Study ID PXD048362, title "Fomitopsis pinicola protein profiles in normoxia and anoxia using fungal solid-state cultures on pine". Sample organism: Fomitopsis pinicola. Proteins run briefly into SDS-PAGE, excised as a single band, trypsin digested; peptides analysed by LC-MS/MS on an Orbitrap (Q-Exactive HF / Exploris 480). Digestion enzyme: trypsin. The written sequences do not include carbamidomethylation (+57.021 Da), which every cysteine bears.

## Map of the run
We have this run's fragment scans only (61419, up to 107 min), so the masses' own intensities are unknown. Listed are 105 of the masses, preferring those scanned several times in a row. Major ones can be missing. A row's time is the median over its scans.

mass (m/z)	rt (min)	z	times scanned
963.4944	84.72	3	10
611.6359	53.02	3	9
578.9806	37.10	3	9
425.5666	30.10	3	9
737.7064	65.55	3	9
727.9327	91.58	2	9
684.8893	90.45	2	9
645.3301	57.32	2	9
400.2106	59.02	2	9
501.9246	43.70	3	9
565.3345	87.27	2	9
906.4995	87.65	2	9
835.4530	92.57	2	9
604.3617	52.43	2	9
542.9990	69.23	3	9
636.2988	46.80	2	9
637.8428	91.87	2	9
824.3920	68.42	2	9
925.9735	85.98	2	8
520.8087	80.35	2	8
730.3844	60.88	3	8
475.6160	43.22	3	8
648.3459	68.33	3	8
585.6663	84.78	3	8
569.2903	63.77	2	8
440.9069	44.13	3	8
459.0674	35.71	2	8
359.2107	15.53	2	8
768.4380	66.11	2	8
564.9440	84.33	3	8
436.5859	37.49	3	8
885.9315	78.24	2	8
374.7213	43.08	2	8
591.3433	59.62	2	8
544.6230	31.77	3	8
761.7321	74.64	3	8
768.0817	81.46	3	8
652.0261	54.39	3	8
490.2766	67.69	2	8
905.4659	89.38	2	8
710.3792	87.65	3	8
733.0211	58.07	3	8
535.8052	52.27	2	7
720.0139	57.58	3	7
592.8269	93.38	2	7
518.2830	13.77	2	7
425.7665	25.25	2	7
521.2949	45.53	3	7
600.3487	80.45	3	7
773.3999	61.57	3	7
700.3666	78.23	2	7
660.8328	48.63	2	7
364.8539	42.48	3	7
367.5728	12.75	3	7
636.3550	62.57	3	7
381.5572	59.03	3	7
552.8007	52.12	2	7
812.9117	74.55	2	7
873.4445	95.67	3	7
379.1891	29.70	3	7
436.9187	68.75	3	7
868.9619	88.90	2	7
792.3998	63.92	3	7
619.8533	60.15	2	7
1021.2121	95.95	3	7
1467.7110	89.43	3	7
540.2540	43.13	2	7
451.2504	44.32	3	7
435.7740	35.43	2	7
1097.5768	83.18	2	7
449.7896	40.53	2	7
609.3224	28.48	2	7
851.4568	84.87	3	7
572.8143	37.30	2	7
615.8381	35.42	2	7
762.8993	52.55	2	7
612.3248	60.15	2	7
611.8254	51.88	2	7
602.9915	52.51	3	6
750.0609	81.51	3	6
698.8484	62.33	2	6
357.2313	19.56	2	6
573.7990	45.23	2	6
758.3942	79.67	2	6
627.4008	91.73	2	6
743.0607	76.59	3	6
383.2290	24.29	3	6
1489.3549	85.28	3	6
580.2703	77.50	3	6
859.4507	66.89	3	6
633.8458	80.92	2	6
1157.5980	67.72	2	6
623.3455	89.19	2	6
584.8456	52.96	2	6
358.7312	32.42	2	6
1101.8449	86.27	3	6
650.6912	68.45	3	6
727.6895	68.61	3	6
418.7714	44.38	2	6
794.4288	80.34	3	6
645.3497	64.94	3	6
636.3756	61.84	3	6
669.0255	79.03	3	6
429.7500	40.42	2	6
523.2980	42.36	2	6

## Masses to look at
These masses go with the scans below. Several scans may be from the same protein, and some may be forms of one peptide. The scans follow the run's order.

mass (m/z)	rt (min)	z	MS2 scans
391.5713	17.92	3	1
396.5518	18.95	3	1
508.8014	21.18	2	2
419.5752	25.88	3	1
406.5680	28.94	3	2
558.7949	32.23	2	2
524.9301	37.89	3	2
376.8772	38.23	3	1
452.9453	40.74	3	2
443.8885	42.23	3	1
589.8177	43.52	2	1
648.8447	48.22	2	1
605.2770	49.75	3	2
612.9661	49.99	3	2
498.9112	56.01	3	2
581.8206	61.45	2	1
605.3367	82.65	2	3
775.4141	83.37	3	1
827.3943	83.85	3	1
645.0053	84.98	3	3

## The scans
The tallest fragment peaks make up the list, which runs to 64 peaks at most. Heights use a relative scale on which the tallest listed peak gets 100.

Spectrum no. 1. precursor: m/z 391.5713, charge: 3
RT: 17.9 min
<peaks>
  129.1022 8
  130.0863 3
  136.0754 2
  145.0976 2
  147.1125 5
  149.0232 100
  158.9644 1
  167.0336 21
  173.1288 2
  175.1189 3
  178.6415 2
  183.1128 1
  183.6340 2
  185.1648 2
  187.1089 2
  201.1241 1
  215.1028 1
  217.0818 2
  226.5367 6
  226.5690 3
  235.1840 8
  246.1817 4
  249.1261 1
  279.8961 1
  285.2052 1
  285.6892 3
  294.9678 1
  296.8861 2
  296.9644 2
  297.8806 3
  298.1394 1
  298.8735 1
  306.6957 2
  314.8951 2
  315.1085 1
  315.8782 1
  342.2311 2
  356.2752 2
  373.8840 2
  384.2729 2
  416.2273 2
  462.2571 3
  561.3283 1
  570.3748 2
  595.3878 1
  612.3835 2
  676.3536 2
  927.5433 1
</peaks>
Peptide call: RKVIDVSEVK (fairly confident)
Fragment ions:
<peaks>
  129.1022 8 = y1-H2O+
  130.0863 3 = y1-NH3+
  136.0754 2 = ?
  145.0976 2 = ?
  147.1125 5 = y1+
  149.0232 100 = ?
  158.9644 1 = ?
  167.0336 21 = ?
  173.1288 2 = ?
  175.1189 3 = ?
  178.6415 2 = ?
  183.1128 1 = ?
  183.6340 2 = b3-H2O++
  185.1648 2 = ?
  187.1089 2 = ?
  201.1241 1 = ?
  215.1028 1 = ?
  217.0818 2 = ?
  226.5367 6 = ?
  226.5690 3 = ?
  235.1840 8 = ?
  246.1817 4 = y2+
  249.1261 1 = ?
  279.8961 1 = ?
  285.2052 1 = b2+
  285.6892 3 = ?
  294.9678 1 = ?
  296.8861 2 = ?
  296.9644 2 = ?
  297.8806 3 = ?
  298.1394 1 = ?
  298.8735 1 = ?
  306.6957 2 = b5++
  314.8951 2 = ?
  315.1085 1 = ?
  315.8782 1 = ?
  342.2311 2 = ?
  356.2752 2 = a3+
  373.8840 2 = ?
  384.2729 2 = b3+
  416.2273 2 = ?
  462.2571 3 = y4+
  561.3283 1 = y5+
  570.3748 2 = ?
  595.3878 1 = ?
  612.3835 2 = b5+
  676.3536 2 = y6+
  927.5433 1 = ?
</peaks>

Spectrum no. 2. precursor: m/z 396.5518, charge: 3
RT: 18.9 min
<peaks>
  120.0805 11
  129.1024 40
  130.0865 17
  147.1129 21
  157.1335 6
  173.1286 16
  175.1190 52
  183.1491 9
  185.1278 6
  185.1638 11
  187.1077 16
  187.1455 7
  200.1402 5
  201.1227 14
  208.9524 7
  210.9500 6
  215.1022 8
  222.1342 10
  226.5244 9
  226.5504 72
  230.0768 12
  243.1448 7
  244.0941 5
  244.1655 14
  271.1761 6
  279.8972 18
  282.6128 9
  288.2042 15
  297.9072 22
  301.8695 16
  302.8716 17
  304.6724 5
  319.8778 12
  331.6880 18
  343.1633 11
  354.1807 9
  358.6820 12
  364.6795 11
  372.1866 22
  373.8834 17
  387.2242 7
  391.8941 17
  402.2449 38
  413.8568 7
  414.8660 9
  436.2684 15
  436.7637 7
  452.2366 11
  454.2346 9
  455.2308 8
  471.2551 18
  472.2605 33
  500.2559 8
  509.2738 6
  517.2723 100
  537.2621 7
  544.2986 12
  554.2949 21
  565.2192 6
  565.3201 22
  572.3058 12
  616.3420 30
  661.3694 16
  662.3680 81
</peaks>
Peptide call: KNEVTVDNIR (confident)
Fragment ions:
<peaks>
  120.0805 11 = ?
  129.1024 40 = ?
  130.0865 17 = ?
  147.1129 21 = ?
  157.1335 6 = ?
  173.1286 16 = ?
  175.1190 52 = y1+
  183.1491 9 = ?
  185.1278 6 = ?
  185.1638 11 = ?
  187.1077 16 = ?
  187.1455 7 = ?
  200.1402 5 = ?
  201.1227 14 = ?
  208.9524 7 = ?
  210.9500 6 = ?
  215.1022 8 = ?
  222.1342 10 = ?
  226.5244 9 = ?
  226.5504 72 = ?
  230.0768 12 = ?
  243.1448 7 = b2+
  244.0941 5 = ?
  244.1655 14 = ?
  271.1761 6 = y2-NH3+
  279.8972 18 = ?
  282.6128 9 = ?
  288.2042 15 = y2+
  297.9072 22 = ?
  301.8695 16 = ?
  302.8716 17 = ?
  304.6724 5 = ?
  319.8778 12 = ?
  331.6880 18 = ?
  343.1633 11 = int(NEV)
  354.1807 9 = b3-H2O+
  358.6820 12 = ?
  364.6795 11 = ?
  372.1866 22 = b3+
  373.8834 17 = ?
  387.2242 7 = ?
  391.8941 17 = ?
  402.2449 38 = y3+
  413.8568 7 = ?
  414.8660 9 = ?
  436.2684 15 = ?
  436.7637 7 = ?
  452.2366 11 = ?
  454.2346 9 = b4-NH3+
  455.2308 8 = ?
  471.2551 18 = b4+
  472.2605 33 = ?
  500.2559 8 = ?
  509.2738 6 = ?
  517.2723 100 = y4+
  537.2621 7 = ?
  544.2986 12 = ?
  554.2949 21 = b5-H2O+
  565.2192 6 = ?
  565.3201 22 = ?
  572.3058 12 = b5+
  616.3420 30 = y5+
  661.3694 16 = ?
  662.3680 81 = ?
</peaks>

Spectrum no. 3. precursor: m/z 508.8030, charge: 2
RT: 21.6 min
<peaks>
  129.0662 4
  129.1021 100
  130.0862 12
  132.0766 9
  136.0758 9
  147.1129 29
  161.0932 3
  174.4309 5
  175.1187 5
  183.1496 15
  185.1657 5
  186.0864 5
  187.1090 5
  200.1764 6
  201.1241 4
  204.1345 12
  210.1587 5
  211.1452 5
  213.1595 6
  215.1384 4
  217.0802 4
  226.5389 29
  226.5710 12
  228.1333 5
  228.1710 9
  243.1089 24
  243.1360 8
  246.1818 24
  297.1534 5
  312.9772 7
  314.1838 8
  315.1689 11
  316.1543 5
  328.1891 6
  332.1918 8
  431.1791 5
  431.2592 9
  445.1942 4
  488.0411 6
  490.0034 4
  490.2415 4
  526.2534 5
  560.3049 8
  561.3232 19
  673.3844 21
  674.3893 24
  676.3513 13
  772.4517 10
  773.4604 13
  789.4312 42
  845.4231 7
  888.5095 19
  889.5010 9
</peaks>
Relative to scan 1, the neutral mass is about 156.10 Da lighter. Shared peaks include that scan's y1+, y2+, y5+ and y6+. Shifted by that mass: that scan's b3+ to 228.1710 (b2+ here).
Peptide call: KVIDVSEVK (confident)
Fragment ions:
<peaks>
  129.0662 4 = ?
  129.1021 100 = y1-H2O+
  130.0862 12 = y1-NH3+
  132.0766 9 = ?
  136.0758 9 = ?
  147.1129 29 = y1+
  161.0932 3 = ?
  174.4309 5 = ?
  175.1187 5 = ?
  183.1496 15 = ?
  185.1657 5 = ?
  186.0864 5 = ?
  187.1090 5 = ?
  200.1764 6 = a2+
  201.1241 4 = ?
  204.1345 12 = ?
  210.1587 5 = b2-H2O+
  211.1452 5 = b2-NH3+
  213.1595 6 = ?
  215.1384 4 = ?
  217.0802 4 = ?
  226.5389 29 = ?
  226.5710 12 = ?
  228.1333 5 = ?
  228.1710 9 = b2+
  243.1089 24 = ?
  243.1360 8 = ?
  246.1818 24 = y2+
  297.1534 5 = ?
  312.9772 7 = ?
  314.1838 8 = ?
  315.1689 11 = ?
  316.1543 5 = ?
  328.1891 6 = int(VID)
  332.1918 8 = ?
  431.1791 5 = int(DVSE)
  431.2592 9 = ?
  445.1942 4 = ?
  488.0411 6 = ?
  490.0034 4 = ?
  490.2415 4 = ?
  526.2534 5 = ?
  560.3049 8 = ?
  561.3232 19 = y5+
  673.3844 21 = ?
  674.3893 24 = ?
  676.3513 13 = y6+
  772.4517 10 = ?
  773.4604 13 = ?
  789.4312 42 = y7+
  845.4231 7 = ?
  888.5095 19 = y8+
  889.5010 9 = ?
</peaks>
Probable co-eluting peptide: GGQVLEVQGK/2 at m/z 507.78, with y2+ 204.1345, b3+ 243.1089, y3+ 332.1918, y4+ 431.2592, y5+ 560.3049, y6+ 673.3844, y7+ 772.4517

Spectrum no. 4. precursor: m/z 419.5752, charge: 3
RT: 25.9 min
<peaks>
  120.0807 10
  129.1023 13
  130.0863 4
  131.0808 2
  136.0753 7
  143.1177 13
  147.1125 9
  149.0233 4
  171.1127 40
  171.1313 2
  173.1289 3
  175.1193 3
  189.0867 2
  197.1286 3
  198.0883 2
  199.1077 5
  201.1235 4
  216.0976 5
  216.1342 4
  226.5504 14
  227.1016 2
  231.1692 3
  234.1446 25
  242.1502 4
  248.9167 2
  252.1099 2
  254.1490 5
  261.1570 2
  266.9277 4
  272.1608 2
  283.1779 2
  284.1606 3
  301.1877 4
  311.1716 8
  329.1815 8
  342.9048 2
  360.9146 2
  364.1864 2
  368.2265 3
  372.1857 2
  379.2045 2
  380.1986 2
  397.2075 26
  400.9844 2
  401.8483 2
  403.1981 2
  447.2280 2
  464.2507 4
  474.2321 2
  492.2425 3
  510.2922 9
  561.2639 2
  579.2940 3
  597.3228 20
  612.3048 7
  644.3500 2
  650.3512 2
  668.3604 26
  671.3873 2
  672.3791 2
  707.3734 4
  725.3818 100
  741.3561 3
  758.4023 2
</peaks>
Peptide call: none found
Some peaks fit a peptide that may have been co-isolated: LGASLYSK/2 at m/z 419.74, with y1+ 147.1125, b2+ 171.1127, y2+ 234.1446, b3+ 242.1502, b4+ 329.1815, y3+ 397.2075, y4+ 510.2922, y5+ 597.3228, y6+ 668.3604, y7+ 725.3818

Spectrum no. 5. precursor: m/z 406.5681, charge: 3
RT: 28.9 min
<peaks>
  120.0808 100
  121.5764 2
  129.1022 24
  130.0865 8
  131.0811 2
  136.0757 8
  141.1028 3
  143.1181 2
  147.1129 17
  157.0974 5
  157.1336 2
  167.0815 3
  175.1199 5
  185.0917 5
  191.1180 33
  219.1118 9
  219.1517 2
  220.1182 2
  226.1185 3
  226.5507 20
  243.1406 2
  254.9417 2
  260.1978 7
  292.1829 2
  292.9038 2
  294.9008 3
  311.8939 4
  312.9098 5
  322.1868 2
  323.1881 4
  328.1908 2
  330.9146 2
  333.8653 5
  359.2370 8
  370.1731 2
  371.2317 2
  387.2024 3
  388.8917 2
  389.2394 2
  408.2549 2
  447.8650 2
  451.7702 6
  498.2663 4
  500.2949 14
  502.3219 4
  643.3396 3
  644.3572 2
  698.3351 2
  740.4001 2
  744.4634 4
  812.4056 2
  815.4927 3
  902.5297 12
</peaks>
Peptide call: FAPSANKIELK (confident)
Fragment ions:
<peaks>
  120.0808 100 = imm F
  121.5764 2 = ?
  129.1022 24 = y1-H2O+
  130.0865 8 = y1-NH3+
  131.0811 2 = ?
  136.0757 8 = ?
  141.1028 3 = ?
  143.1181 2 = ?
  147.1129 17 = y1+
  157.0974 5 = int(PS-CO)
  157.1336 2 = ?
  167.0815 3 = int(PS-H2O)
  175.1199 5 = ?
  185.0917 5 = int(PS)
  191.1180 33 = a2+
  219.1118 9 = b2+
  219.1517 2 = ?
  220.1182 2 = ?
  226.1185 3 = ?
  226.5507 20 = ?
  243.1406 2 = ?
  254.9417 2 = ?
  260.1978 7 = y2+
  292.1829 2 = ?
  292.9038 2 = ?
  294.9008 3 = ?
  311.8939 4 = ?
  312.9098 5 = ?
  322.1868 2 = ?
  323.1881 4 = ?
  328.1908 2 = ?
  330.9146 2 = ?
  333.8653 5 = y9+++
  359.2370 8 = ?
  370.1731 2 = int(PSAN)
  371.2317 2 = y3-H2O+
  387.2024 3 = ?
  388.8917 2 = ?
  389.2394 2 = y3+
  408.2549 2 = y7++
  447.8650 2 = ?
  451.7702 6 = y8++
  498.2663 4 = int(PSANK)
  500.2949 14 = y9++
  502.3219 4 = y4+
  643.3396 3 = ?
  644.3572 2 = ?
  698.3351 2 = ?
  740.4001 2 = ?
  744.4634 4 = y6+
  812.4056 2 = ?
  815.4927 3 = y7+
  902.5297 12 = y8+
</peaks>

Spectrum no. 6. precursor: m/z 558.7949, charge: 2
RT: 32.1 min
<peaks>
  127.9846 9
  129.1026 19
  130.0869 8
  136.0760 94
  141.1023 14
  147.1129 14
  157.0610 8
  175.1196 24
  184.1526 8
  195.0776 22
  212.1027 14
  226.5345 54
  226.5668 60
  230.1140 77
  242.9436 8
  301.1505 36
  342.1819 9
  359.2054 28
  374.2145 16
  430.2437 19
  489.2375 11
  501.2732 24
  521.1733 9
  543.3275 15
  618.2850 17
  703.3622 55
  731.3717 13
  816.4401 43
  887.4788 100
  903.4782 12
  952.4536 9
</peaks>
Peptide call: TQAICLAPSR (confident)
Fragment ions:
<peaks>
  127.9846 9 = ?
  129.1026 19 = ?
  130.0869 8 = ?
  136.0760 94 = ?
  141.1023 14 = ?
  147.1129 14 = ?
  157.0610 8 = ?
  175.1196 24 = y1+
  184.1526 8 = ?
  195.0776 22 = ?
  212.1027 14 = b2-H2O+
  226.5345 54 = ?
  226.5668 60 = ?
  230.1140 77 = b2+
  242.9436 8 = ?
  301.1505 36 = b3+
  342.1819 9 = y3-NH3+
  359.2054 28 = y3+
  374.2145 16 = ?
  430.2437 19 = y4+
  489.2375 11 = ?
  501.2732 24 = ?
  521.1733 9 = ?
  543.3275 15 = y5+
  618.2850 17 = ?
  703.3622 55 = y6+
  731.3717 13 = ?
  816.4401 43 = y7+
  887.4788 100 = y8+
  903.4782 12 = ?
  952.4536 9 = ?
</peaks>

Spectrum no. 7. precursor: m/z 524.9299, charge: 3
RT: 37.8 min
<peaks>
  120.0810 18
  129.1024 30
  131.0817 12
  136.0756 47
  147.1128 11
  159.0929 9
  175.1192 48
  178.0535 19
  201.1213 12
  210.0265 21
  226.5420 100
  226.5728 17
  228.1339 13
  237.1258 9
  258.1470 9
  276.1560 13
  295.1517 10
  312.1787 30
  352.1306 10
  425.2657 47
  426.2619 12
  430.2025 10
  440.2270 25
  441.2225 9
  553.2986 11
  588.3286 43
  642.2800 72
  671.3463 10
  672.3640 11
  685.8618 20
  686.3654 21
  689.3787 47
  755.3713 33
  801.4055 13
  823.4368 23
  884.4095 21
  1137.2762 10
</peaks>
Peptide call: SDARPDIETYIHR (confident)
Fragment ions:
<peaks>
  120.0810 18 = ?
  129.1024 30 = ?
  131.0817 12 = ?
  136.0756 47 = imm Y
  147.1128 11 = ?
  159.0929 9 = ?
  175.1192 48 = y1+
  178.0535 19 = ?
  201.1213 12 = ?
  210.0265 21 = ?
  226.5420 100 = ?
  226.5728 17 = ?
  228.1339 13 = ?
  237.1258 9 = ?
  258.1470 9 = ?
  276.1560 13 = ?
  295.1517 10 = y2-NH3+
  312.1787 30 = y2+
  352.1306 10 = ?
  425.2657 47 = y3+
  426.2619 12 = ?
  430.2025 10 = b4+
  440.2270 25 = int(DARP)
  441.2225 9 = ?
  553.2986 11 = ?
  588.3286 43 = y4+
  642.2800 72 = b6+
  671.3463 10 = ?
  672.3640 11 = ?
  685.8618 20 = y11++
  686.3654 21 = y11++ 13C
  689.3787 47 = y5+
  755.3713 33 = b7+
  801.4055 13 = ?
  823.4368 23 = ?
  884.4095 21 = b8+
  1137.2762 10 = ?
</peaks>

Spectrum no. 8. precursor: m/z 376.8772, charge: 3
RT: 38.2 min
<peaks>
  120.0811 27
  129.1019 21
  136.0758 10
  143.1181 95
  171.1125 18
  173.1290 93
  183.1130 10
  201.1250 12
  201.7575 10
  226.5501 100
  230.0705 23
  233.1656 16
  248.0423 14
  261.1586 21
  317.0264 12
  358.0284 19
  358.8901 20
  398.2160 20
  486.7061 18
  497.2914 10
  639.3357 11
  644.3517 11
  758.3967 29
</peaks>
Peptide call: GISINFVHNK (tentative) or GLSINFVHNK (tentative)
These differ only by I and L, which have the same mass.
Fragment ions (top candidate):
<peaks>
  120.0811 27 = imm F
  129.1019 21 = y1-H2O+
  136.0758 10 = ?
  143.1181 95 = a2+
  171.1125 18 = b2+
  173.1290 93 = ?
  183.1130 10 = ?
  201.1250 12 = ?
  201.7575 10 = ?
  226.5501 100 = ?
  230.0705 23 = ?
  233.1656 16 = ?
  248.0423 14 = ?
  261.1586 21 = y2+
  317.0264 12 = ?
  358.0284 19 = ?
  358.8901 20 = ?
  398.2160 20 = y3+
  486.7061 18 = ?
  497.2914 10 = y4+
  639.3357 11 = ?
  644.3517 11 = y5+
  758.3967 29 = y6+
</peaks>

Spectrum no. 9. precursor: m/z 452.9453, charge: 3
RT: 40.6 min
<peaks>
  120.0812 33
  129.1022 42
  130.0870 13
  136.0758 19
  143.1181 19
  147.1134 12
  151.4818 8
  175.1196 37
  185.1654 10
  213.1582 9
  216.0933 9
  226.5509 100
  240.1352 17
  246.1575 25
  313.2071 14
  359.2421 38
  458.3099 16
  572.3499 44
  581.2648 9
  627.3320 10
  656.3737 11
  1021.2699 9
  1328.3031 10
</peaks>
Peptide call: EKVLITTNVIAR (fairly confident)
Fragment ions:
<peaks>
  120.0812 33 = ?
  129.1022 42 = ?
  130.0870 13 = ?
  136.0758 19 = ?
  143.1181 19 = ?
  147.1134 12 = ?
  151.4818 8 = ?
  175.1196 37 = y1+
  185.1654 10 = ?
  213.1582 9 = ?
  216.0933 9 = ?
  226.5509 100 = ?
  240.1352 17 = b2-H2O+
  246.1575 25 = y2+
  313.2071 14 = ?
  359.2421 38 = y3+
  458.3099 16 = y4+
  572.3499 44 = y5+
  581.2648 9 = ?
  627.3320 10 = ?
  656.3737 11 = y6-NH3+
  1021.2699 9 = ?
  1328.3031 10 = ?
</peaks>

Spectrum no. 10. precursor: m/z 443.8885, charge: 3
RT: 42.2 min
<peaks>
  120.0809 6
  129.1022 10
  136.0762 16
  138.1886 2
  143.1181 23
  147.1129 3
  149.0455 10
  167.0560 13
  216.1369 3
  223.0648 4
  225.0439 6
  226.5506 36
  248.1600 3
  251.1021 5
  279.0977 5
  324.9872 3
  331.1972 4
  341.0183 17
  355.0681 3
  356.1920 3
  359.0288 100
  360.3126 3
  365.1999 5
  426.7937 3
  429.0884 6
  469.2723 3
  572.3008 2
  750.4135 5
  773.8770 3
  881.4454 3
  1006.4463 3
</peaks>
Peptide call: GIYDMGFSKPSK (fairly confident)
Fragment ions:
<peaks>
  120.0809 6 = imm F
  129.1022 10 = y1-H2O+
  136.0762 16 = imm Y
  138.1886 2 = ?
  143.1181 23 = a2+
  147.1129 3 = y1+
  149.0455 10 = ?
  167.0560 13 = ?
  216.1369 3 = y2-H2O+
  223.0648 4 = ?
  225.0439 6 = ?
  226.5506 36 = ?
  248.1600 3 = ?
  251.1021 5 = ?
  279.0977 5 = ?
  324.9872 3 = ?
  331.1972 4 = y3+
  341.0183 17 = ?
  355.0681 3 = ?
  356.1920 3 = ?
  359.0288 100 = ?
  360.3126 3 = ?
  365.1999 5 = ?
  426.7937 3 = ?
  429.0884 6 = ?
  469.2723 3 = ?
  572.3008 2 = ?
  750.4135 5 = y7+
  773.8770 3 = ?
  881.4454 3 = y8+
  1006.4463 3 = ?
</peaks>

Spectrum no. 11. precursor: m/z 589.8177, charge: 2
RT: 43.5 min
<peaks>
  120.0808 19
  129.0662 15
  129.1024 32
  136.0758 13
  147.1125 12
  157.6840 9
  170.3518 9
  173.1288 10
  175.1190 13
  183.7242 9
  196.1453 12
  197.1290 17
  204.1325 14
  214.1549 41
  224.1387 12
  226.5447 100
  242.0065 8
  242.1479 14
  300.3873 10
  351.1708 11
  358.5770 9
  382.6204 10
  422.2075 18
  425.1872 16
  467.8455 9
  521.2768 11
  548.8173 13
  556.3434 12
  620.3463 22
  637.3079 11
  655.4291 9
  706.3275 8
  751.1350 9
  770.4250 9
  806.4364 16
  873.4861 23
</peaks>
Peptide call: QIMSVVVAM(+15.99)GK (confident)
Fragment ions:
<peaks>
  120.0808 19 = ?
  129.0662 15 = ?
  129.1024 32 = y1-H2O+
  136.0758 13 = ?
  147.1125 12 = y1+
  157.6840 9 = ?
  170.3518 9 = ?
  173.1288 10 = ?
  175.1190 13 = ?
  183.7242 9 = ?
  196.1453 12 = ?
  197.1290 17 = ?
  204.1325 14 = y2+
  214.1549 41 = a2+
  224.1387 12 = b2-H2O+
  226.5447 100 = ?
  242.0065 8 = ?
  242.1479 14 = b2+
  300.3873 10 = ?
  351.1708 11 = y3+
  358.5770 9 = ?
  382.6204 10 = ?
  422.2075 18 = y4+
  425.1872 16 = ?
  467.8455 9 = ?
  521.2768 11 = y5+
  548.8173 13 = ?
  556.3434 12 = y6-CH4SO+
  620.3463 22 = y6+
  637.3079 11 = ?
  655.4291 9 = ?
  706.3275 8 = ?
  751.1350 9 = ?
  770.4250 9 = ?
  806.4364 16 = y8+
  873.4861 23 = y9-CH4SO+
</peaks>

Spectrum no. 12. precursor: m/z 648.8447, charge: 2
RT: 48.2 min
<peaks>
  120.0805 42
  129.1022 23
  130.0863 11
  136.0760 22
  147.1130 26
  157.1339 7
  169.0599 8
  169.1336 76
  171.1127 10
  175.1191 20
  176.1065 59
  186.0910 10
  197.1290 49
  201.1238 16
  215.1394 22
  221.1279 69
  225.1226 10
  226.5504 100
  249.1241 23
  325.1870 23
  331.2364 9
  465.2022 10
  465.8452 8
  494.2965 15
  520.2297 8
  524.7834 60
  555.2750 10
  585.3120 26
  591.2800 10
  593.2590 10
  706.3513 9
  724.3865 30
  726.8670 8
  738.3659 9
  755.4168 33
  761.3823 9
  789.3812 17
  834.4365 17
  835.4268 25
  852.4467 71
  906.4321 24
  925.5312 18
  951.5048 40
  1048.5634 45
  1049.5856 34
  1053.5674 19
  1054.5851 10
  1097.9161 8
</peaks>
Peptide call: FTPVQTEYAIK (confident)
Fragment ions:
<peaks>
  120.0805 42 = imm F
  129.1022 23 = y1-H2O+
  130.0863 11 = y1-NH3+
  136.0760 22 = imm Y
  147.1130 26 = y1+
  157.1339 7 = ?
  169.0599 8 = ?
  169.1336 76 = int(PV-CO)
  171.1127 10 = ?
  175.1191 20 = ?
  176.1065 59 = ?
  186.0910 10 = ?
  197.1290 49 = int(PV)
  201.1238 16 = ?
  215.1394 22 = ?
  221.1279 69 = a2+
  225.1226 10 = ?
  226.5504 100 = ?
  249.1241 23 = b2+
  325.1870 23 = int(PVQ)
  331.2364 9 = y3+
  465.2022 10 = ?
  465.8452 8 = ?
  494.2965 15 = y4+
  520.2297 8 = ?
  524.7834 60 = y9++
  555.2750 10 = int(PVQTE)
  585.3120 26 = ?
  591.2800 10 = ?
  593.2590 10 = ?
  706.3513 9 = ?
  724.3865 30 = y6+
  726.8670 8 = ?
  738.3659 9 = ?
  755.4168 33 = ?
  761.3823 9 = ?
  789.3812 17 = ?
  834.4365 17 = y7-H2O+
  835.4268 25 = y7-NH3+
  852.4467 71 = y7+
  906.4321 24 = ?
  925.5312 18 = ?
  951.5048 40 = y8+
  1048.5634 45 = y9+
  1049.5856 34 = ?
  1053.5674 19 = ?
  1054.5851 10 = ?
  1097.9161 8 = ?
</peaks>

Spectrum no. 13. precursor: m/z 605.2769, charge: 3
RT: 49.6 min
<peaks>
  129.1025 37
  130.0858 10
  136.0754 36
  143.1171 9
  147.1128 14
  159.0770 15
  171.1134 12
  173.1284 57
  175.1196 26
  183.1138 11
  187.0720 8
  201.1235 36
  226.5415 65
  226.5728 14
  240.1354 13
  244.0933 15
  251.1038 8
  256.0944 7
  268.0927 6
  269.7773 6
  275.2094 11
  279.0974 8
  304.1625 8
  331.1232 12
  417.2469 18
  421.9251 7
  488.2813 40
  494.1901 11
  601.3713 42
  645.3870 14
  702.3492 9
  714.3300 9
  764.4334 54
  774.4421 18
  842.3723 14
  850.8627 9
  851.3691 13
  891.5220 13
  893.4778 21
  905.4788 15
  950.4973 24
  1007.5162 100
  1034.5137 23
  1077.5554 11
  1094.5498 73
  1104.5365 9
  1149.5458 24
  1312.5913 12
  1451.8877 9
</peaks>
Peptide call: IGTDDYDEMEEQLKK (confident)
Fragment ions:
<peaks>
  129.1025 37 = y1-H2O+
  130.0858 10 = y1-NH3+
  136.0754 36 = imm Y
  143.1171 9 = a2+
  147.1128 14 = y1+
  159.0770 15 = ?
  171.1134 12 = b2+
  173.1284 57 = ?
  175.1196 26 = ?
  183.1138 11 = ?
  187.0720 8 = ?
  201.1235 36 = ?
  226.5415 65 = ?
  226.5728 14 = ?
  240.1354 13 = ?
  244.0933 15 = ?
  251.1038 8 = ?
  256.0944 7 = ?
  268.0927 6 = ?
  269.7773 6 = ?
  275.2094 11 = y2+
  279.0974 8 = ?
  304.1625 8 = ?
  331.1232 12 = ?
  417.2469 18 = ?
  421.9251 7 = ?
  488.2813 40 = ?
  494.1901 11 = ?
  601.3713 42 = ?
  645.3870 14 = y5+
  702.3492 9 = ?
  714.3300 9 = y11++
  764.4334 54 = ?
  774.4421 18 = y6+
  842.3723 14 = y14-NH3++
  850.8627 9 = y14++
  851.3691 13 = y14++ 13C
  891.5220 13 = ?
  893.4778 21 = ?
  905.4788 15 = y7+
  950.4973 24 = ?
  1007.5162 100 = ?
  1034.5137 23 = y8+
  1077.5554 11 = ?
  1094.5498 73 = ?
  1104.5365 9 = ?
  1149.5458 24 = y9+
  1312.5913 12 = y10+
  1451.8877 9 = ?
</peaks>
Probable co-eluting peptide: LSGGEYIALER/2 at m/z 604.32, with y1+ 175.1196, b2+ 201.1235, y2+ 304.1625, y3+ 417.2469, y4+ 488.2813, y5+ 601.3713, y6+ 764.4334, y7+ 893.4778, y8+ 950.4973, y9+ 1007.5162, y10+ 1094.5498

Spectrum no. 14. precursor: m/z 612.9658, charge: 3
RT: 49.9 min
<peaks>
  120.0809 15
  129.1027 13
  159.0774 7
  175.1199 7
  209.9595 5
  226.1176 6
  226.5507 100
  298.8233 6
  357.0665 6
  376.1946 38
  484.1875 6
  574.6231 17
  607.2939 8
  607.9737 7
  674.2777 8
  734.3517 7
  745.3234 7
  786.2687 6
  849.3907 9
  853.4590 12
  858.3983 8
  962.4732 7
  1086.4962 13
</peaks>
Peptide call: DASERDAIIDSFREGR (fairly confident)
Fragment ions:
<peaks>
  120.0809 15 = imm F
  129.1027 13 = ?
  159.0774 7 = a2+
  175.1199 7 = y1+
  209.9595 5 = ?
  226.1176 6 = ?
  226.5507 100 = ?
  298.8233 6 = ?
  357.0665 6 = ?
  376.1946 38 = y6++
  484.1875 6 = ?
  574.6231 17 = y15+++
  607.2939 8 = p-NH3+++
  607.9737 7 = ?
  674.2777 8 = b6+
  734.3517 7 = y6-NH3+
  745.3234 7 = b7+
  786.2687 6 = ?
  849.3907 9 = y7-NH3+
  853.4590 12 = ?
  858.3983 8 = b8+
  962.4732 7 = y8-NH3+
  1086.4962 13 = b10+
</peaks>

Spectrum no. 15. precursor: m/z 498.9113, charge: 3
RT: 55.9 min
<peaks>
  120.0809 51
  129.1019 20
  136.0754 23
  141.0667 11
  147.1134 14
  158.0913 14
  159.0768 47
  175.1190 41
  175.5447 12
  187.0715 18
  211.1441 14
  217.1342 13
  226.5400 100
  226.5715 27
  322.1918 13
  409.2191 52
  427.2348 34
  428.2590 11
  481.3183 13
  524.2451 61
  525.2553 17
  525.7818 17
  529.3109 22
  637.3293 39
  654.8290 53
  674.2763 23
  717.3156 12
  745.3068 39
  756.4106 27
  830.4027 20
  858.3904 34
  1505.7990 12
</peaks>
Relative to scan 14, the neutral mass is about 342.16 Da lighter. Shared peaks include scan 14's b6+, b7+, b8+ and y1+.
Peptide call: DASERDAIIDSFR (confident)
Fragment ions:
<peaks>
  120.0809 51 = imm F
  129.1019 20 = ?
  136.0754 23 = ?
  141.0667 11 = ?
  147.1134 14 = ?
  158.0913 14 = y1-NH3+
  159.0768 47 = a2+
  175.1190 41 = y1+
  175.5447 12 = ?
  187.0715 18 = b2+
  211.1441 14 = ?
  217.1342 13 = ?
  226.5400 100 = ?
  226.5715 27 = ?
  322.1918 13 = y2+
  409.2191 52 = y3+
  427.2348 34 = ?
  428.2590 11 = ?
  481.3183 13 = ?
  524.2451 61 = y4+
  525.2553 17 = ?
  525.7818 17 = ?
  529.3109 22 = ?
  637.3293 39 = y5+
  654.8290 53 = y11++
  674.2763 23 = b6+
  717.3156 12 = a7+
  745.3068 39 = b7+
  756.4106 27 = ?
  830.4027 20 = a8+
  858.3904 34 = b8+
  1505.7990 12 = ?
</peaks>

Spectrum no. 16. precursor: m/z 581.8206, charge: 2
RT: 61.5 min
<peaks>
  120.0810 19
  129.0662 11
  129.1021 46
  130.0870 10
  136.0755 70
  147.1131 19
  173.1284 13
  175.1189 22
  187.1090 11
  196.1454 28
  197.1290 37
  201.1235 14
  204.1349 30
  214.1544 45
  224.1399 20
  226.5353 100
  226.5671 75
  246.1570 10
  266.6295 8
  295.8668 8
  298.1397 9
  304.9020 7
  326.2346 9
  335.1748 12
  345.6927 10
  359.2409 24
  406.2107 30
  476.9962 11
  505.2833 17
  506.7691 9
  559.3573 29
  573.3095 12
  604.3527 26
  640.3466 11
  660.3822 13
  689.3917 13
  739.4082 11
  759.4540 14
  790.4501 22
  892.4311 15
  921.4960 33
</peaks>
Against scan 11, this peptide measures about 15.99 Da lighter. Recurring here: scan 11's y1+ and y2+. Moved by the same mass: that scan's y3+ to 335.1748, y4+ to 406.2107, y5+ to 505.2833, y6+ to 604.3527, y8+ to 790.4501.
Peptide call: QIMSVVVAMGK (confident)
Fragment ions:
<peaks>
  120.0810 19 = ?
  129.0662 11 = ?
  129.1021 46 = y1-H2O+
  130.0870 10 = y1-NH3+
  136.0755 70 = ?
  147.1131 19 = y1+
  173.1284 13 = ?
  175.1189 22 = ?
  187.1090 11 = y2-NH3+
  196.1454 28 = ?
  197.1290 37 = ?
  201.1235 14 = ?
  204.1349 30 = y2+
  214.1544 45 = a2+
  224.1399 20 = b2-H2O+
  226.5353 100 = ?
  226.5671 75 = ?
  246.1570 10 = ?
  266.6295 8 = ?
  295.8668 8 = ?
  298.1397 9 = ?
  304.9020 7 = ?
  326.2346 9 = ?
  335.1748 12 = y3+
  345.6927 10 = ?
  359.2409 24 = ?
  406.2107 30 = y4+
  476.9962 11 = ?
  505.2833 17 = y5+
  506.7691 9 = ?
  559.3573 29 = ?
  573.3095 12 = p-NH3++
  604.3527 26 = y6+
  640.3466 11 = b6-H2O+
  660.3822 13 = ?
  689.3917 13 = ?
  739.4082 11 = b7-H2O+
  759.4540 14 = ?
  790.4501 22 = y8+
  892.4311 15 = ?
  921.4960 33 = y9+
</peaks>

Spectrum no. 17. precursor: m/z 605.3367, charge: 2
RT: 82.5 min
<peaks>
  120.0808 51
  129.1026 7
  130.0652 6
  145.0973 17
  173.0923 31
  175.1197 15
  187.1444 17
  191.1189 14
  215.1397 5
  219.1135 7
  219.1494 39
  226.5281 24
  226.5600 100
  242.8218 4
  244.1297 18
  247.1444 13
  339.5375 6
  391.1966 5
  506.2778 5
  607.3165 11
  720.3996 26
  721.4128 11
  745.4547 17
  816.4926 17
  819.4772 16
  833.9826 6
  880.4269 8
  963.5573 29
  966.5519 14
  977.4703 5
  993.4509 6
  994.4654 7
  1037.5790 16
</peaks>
Peptide call: TAAFVLTMLSR (confident)
Fragment ions:
<peaks>
  120.0808 51 = imm F
  129.1026 7 = ?
  130.0652 6 = ?
  145.0973 17 = a2+
  173.0923 31 = b2+
  175.1197 15 = y1+
  187.1444 17 = ?
  191.1189 14 = ?
  215.1397 5 = ?
  219.1135 7 = ?
  219.1494 39 = ?
  226.5281 24 = ?
  226.5600 100 = ?
  242.8218 4 = ?
  244.1297 18 = b3+
  247.1444 13 = ?
  339.5375 6 = ?
  391.1966 5 = b4+
  506.2778 5 = y4+
  607.3165 11 = y5+
  720.3996 26 = y6+
  721.4128 11 = ?
  745.4547 17 = ?
  816.4926 17 = ?
  819.4772 16 = y7+
  833.9826 6 = ?
  880.4269 8 = ?
  963.5573 29 = ?
  966.5519 14 = y8+
  977.4703 5 = ?
  993.4509 6 = ?
  994.4654 7 = ?
  1037.5790 16 = y9+
</peaks>

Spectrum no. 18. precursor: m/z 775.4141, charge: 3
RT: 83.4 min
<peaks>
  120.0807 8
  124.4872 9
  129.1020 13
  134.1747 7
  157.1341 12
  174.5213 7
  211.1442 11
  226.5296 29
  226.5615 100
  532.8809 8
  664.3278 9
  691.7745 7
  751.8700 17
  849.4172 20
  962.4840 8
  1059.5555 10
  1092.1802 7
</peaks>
Peptide call: ALPLLLSNPPTNMIGQSQSGTGK (tentative)
Fragment ions:
<peaks>
  120.0807 8 = ?
  124.4872 9 = ?
  129.1020 13 = y1-H2O+
  134.1747 7 = ?
  157.1341 12 = a2+
  174.5213 7 = ?
  211.1442 11 = ?
  226.5296 29 = ?
  226.5615 100 = ?
  532.8809 8 = ?
  664.3278 9 = y7+
  691.7745 7 = ?
  751.8700 17 = y15++
  849.4172 20 = y9+
  962.4840 8 = y10+
  1059.5555 10 = ?
  1092.1802 7 = ?
</peaks>

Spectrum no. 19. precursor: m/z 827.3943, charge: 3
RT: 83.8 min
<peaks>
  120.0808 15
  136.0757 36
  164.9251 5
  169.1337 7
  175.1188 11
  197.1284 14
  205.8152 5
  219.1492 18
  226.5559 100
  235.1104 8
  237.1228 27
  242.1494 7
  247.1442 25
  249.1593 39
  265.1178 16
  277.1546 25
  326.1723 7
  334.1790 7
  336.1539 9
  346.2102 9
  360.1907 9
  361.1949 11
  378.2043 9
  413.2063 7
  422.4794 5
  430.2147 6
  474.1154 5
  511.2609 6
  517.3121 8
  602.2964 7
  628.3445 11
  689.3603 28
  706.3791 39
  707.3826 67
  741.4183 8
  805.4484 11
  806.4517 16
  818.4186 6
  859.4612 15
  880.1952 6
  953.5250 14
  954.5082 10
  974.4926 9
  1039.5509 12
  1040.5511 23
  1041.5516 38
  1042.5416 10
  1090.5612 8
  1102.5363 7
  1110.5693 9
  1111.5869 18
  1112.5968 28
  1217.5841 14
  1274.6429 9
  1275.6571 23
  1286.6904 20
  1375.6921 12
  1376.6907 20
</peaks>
Peptide call: VFVLDEADNM(+15.99)LDQDGLGDQTLR (fairly confident)
Fragment ions:
<peaks>
  120.0808 15 = imm F
  136.0757 36 = ?
  164.9251 5 = ?
  169.1337 7 = ?
  175.1188 11 = y1+
  197.1284 14 = ?
  205.8152 5 = ?
  219.1492 18 = a2+
  226.5559 100 = ?
  235.1104 8 = ?
  237.1228 27 = ?
  242.1494 7 = ?
  247.1442 25 = b2+
  249.1593 39 = ?
  265.1178 16 = ?
  277.1546 25 = ?
  326.1723 7 = ?
  334.1790 7 = ?
  336.1539 9 = ?
  346.2102 9 = b3+
  360.1907 9 = ?
  361.1949 11 = ?
  378.2043 9 = ?
  413.2063 7 = ?
  422.4794 5 = ?
  430.2147 6 = ?
  474.1154 5 = ?
  511.2609 6 = ?
  517.3121 8 = y4+
  602.2964 7 = ?
  628.3445 11 = ?
  689.3603 28 = y6+
  706.3791 39 = ?
  707.3826 67 = ?
  741.4183 8 = ?
  805.4484 11 = ?
  806.4517 16 = ?
  818.4186 6 = ?
  859.4612 15 = y8+
  880.1952 6 = ?
  953.5250 14 = ?
  954.5082 10 = ?
  974.4926 9 = y9+
  1039.5509 12 = ?
  1040.5511 23 = ?
  1041.5516 38 = ?
  1042.5416 10 = ?
  1090.5612 8 = ?
  1102.5363 7 = y10+
  1110.5693 9 = ?
  1111.5869 18 = ?
  1112.5968 28 = ?
  1217.5841 14 = y11+
  1274.6429 9 = ?
  1275.6571 23 = ?
  1286.6904 20 = ?
  1375.6921 12 = ?
  1376.6907 20 = ?
</peaks>
Probable co-eluting peptide: LYTYASFVPVESFK/2 at m/z 825.92, with b2+ 277.1546, b3+ 378.2043, y6+ 706.3791, y7+ 805.4484, y9+ 1039.5509

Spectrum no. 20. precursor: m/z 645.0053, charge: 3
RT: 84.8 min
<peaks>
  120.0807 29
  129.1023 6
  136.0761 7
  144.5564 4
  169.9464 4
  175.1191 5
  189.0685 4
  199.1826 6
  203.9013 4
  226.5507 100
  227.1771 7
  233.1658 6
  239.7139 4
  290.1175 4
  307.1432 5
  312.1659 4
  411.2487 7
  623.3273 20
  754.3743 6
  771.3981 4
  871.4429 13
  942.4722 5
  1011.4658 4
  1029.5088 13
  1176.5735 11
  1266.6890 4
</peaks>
Peptide call: TGMQIILFSATFPDHVR (confident)
Fragment ions:
<peaks>
  120.0807 29 = imm F
  129.1023 6 = ?
  136.0761 7 = ?
  144.5564 4 = ?
  169.9464 4 = ?
  175.1191 5 = y1+
  189.0685 4 = ?
  199.1826 6 = ?
  203.9013 4 = ?
  226.5507 100 = ?
  227.1771 7 = ?
  233.1658 6 = ?
  239.7139 4 = ?
  290.1175 4 = b3+
  307.1432 5 = ?
  312.1659 4 = y5++
  411.2487 7 = y3+
  623.3273 20 = y5+
  754.3743 6 = ?
  771.3981 4 = ?
  871.4429 13 = y7+
  942.4722 5 = y8+
  1011.4658 4 = ?
  1029.5088 13 = y9+
  1176.5735 11 = y10+
  1266.6890 4 = ?
</peaks>

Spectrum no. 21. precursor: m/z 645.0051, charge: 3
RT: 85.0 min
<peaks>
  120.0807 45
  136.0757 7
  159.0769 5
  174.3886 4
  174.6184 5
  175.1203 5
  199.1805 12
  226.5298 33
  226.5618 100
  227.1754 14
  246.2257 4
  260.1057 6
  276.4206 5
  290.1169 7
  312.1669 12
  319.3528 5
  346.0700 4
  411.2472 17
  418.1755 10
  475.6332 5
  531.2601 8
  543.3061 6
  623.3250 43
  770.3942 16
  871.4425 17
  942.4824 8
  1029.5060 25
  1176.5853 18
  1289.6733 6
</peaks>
The same precursor as scan 20 and at about the same time. The peaks in common include scan 20's y1+, y3+, y5+, y5++, y7+, y8+, y9+ and y10+.
Peptide call: TGMQIILFSATFPDHVR (confident)
Fragment ions:
<peaks>
  120.0807 45 = imm F
  136.0757 7 = ?
  159.0769 5 = b2+
  174.3886 4 = ?
  174.6184 5 = ?
  175.1203 5 = y1+
  199.1805 12 = int(II-CO)
  226.5298 33 = ?
  226.5618 100 = ?
  227.1754 14 = int(II)
  246.2257 4 = ?
  260.1057 6 = int(MQ)
  276.4206 5 = ?
  290.1169 7 = b3+
  312.1669 12 = y5++
  319.3528 5 = ?
  346.0700 4 = ?
  411.2472 17 = y3+
  418.1755 10 = b4+
  475.6332 5 = ?
  531.2601 8 = b5+
  543.3061 6 = ?
  623.3250 43 = y5+
  770.3942 16 = y6+
  871.4425 17 = y7+
  942.4824 8 = y8+
  1029.5060 25 = y9+
  1176.5853 18 = y10+
  1289.6733 6 = y11+
</peaks>

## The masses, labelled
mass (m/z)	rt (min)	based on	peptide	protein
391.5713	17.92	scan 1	RKVIDVSEVK	RNA helicase (S8E9E5)
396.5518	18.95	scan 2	KNEVTVDNIR	RNA helicase (S8E9E5)
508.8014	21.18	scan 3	KVIDVSEVK	RNA helicase (S8E9E5)
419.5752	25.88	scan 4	unknown	-
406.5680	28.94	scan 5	FAPSANKIELK	RNA helicase (S8E9E5)
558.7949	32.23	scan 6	TQAICLAPSR	RNA helicase (S8E9E5)
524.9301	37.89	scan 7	SDARPDIETYIHR	RNA helicase (S8E9E5)
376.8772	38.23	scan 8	GISINFVHNK (I or L uncertain)	RNA helicase (S8E9E5)
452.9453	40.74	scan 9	EKVLITTNVIAR	RNA helicase (S8E9E5)
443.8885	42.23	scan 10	GIYDMGFSKPSK	RNA helicase (S8E9E5)
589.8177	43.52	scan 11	QIMSVVVAM(+15.99)GK	RNA helicase (S8E9E5)
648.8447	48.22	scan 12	FTPVQTEYAIK	RNA helicase (S8E9E5)
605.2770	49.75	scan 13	IGTDDYDEMEEQLKK	RNA helicase (S8E9E5)
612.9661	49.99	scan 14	DASERDAIIDSFREGR	RNA helicase (S8E9E5)
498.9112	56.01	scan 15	DASERDAIIDSFR	RNA helicase (S8E9E5)
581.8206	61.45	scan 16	QIMSVVVAMGK	RNA helicase (S8E9E5)
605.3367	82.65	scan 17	TAAFVLTMLSR	RNA helicase (S8E9E5)
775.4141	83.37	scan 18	ALPLLLSNPPTNMIGQSQSGTGK (uncertain)	RNA helicase (S8E9E5), if the peptide is right
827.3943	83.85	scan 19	VFVLDEADNM(+15.99)LDQDGLGDQTLR	RNA helicase (S8E9E5)
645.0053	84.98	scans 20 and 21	TGMQIILFSATFPDHVR	RNA helicase (S8E9E5)

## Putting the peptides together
- Scans 1, 2, 3, 5, 6, 7, 8, 9, 10, 11, 12, 13, 14, 15, 16, 17, 19, 20 and 21: 17 peptides of RNA helicase (FOMPIDRAFT_1029640, S8E9E5, Fomitopsis schrenkii). These scans cover residues 114-125, 153-163, 171-180, 185-206, 234-265, 273-289, 295-315, 375-402, 430-442, 453-462 and 482-496 of its 499 residues. Scan 18 may belong here too.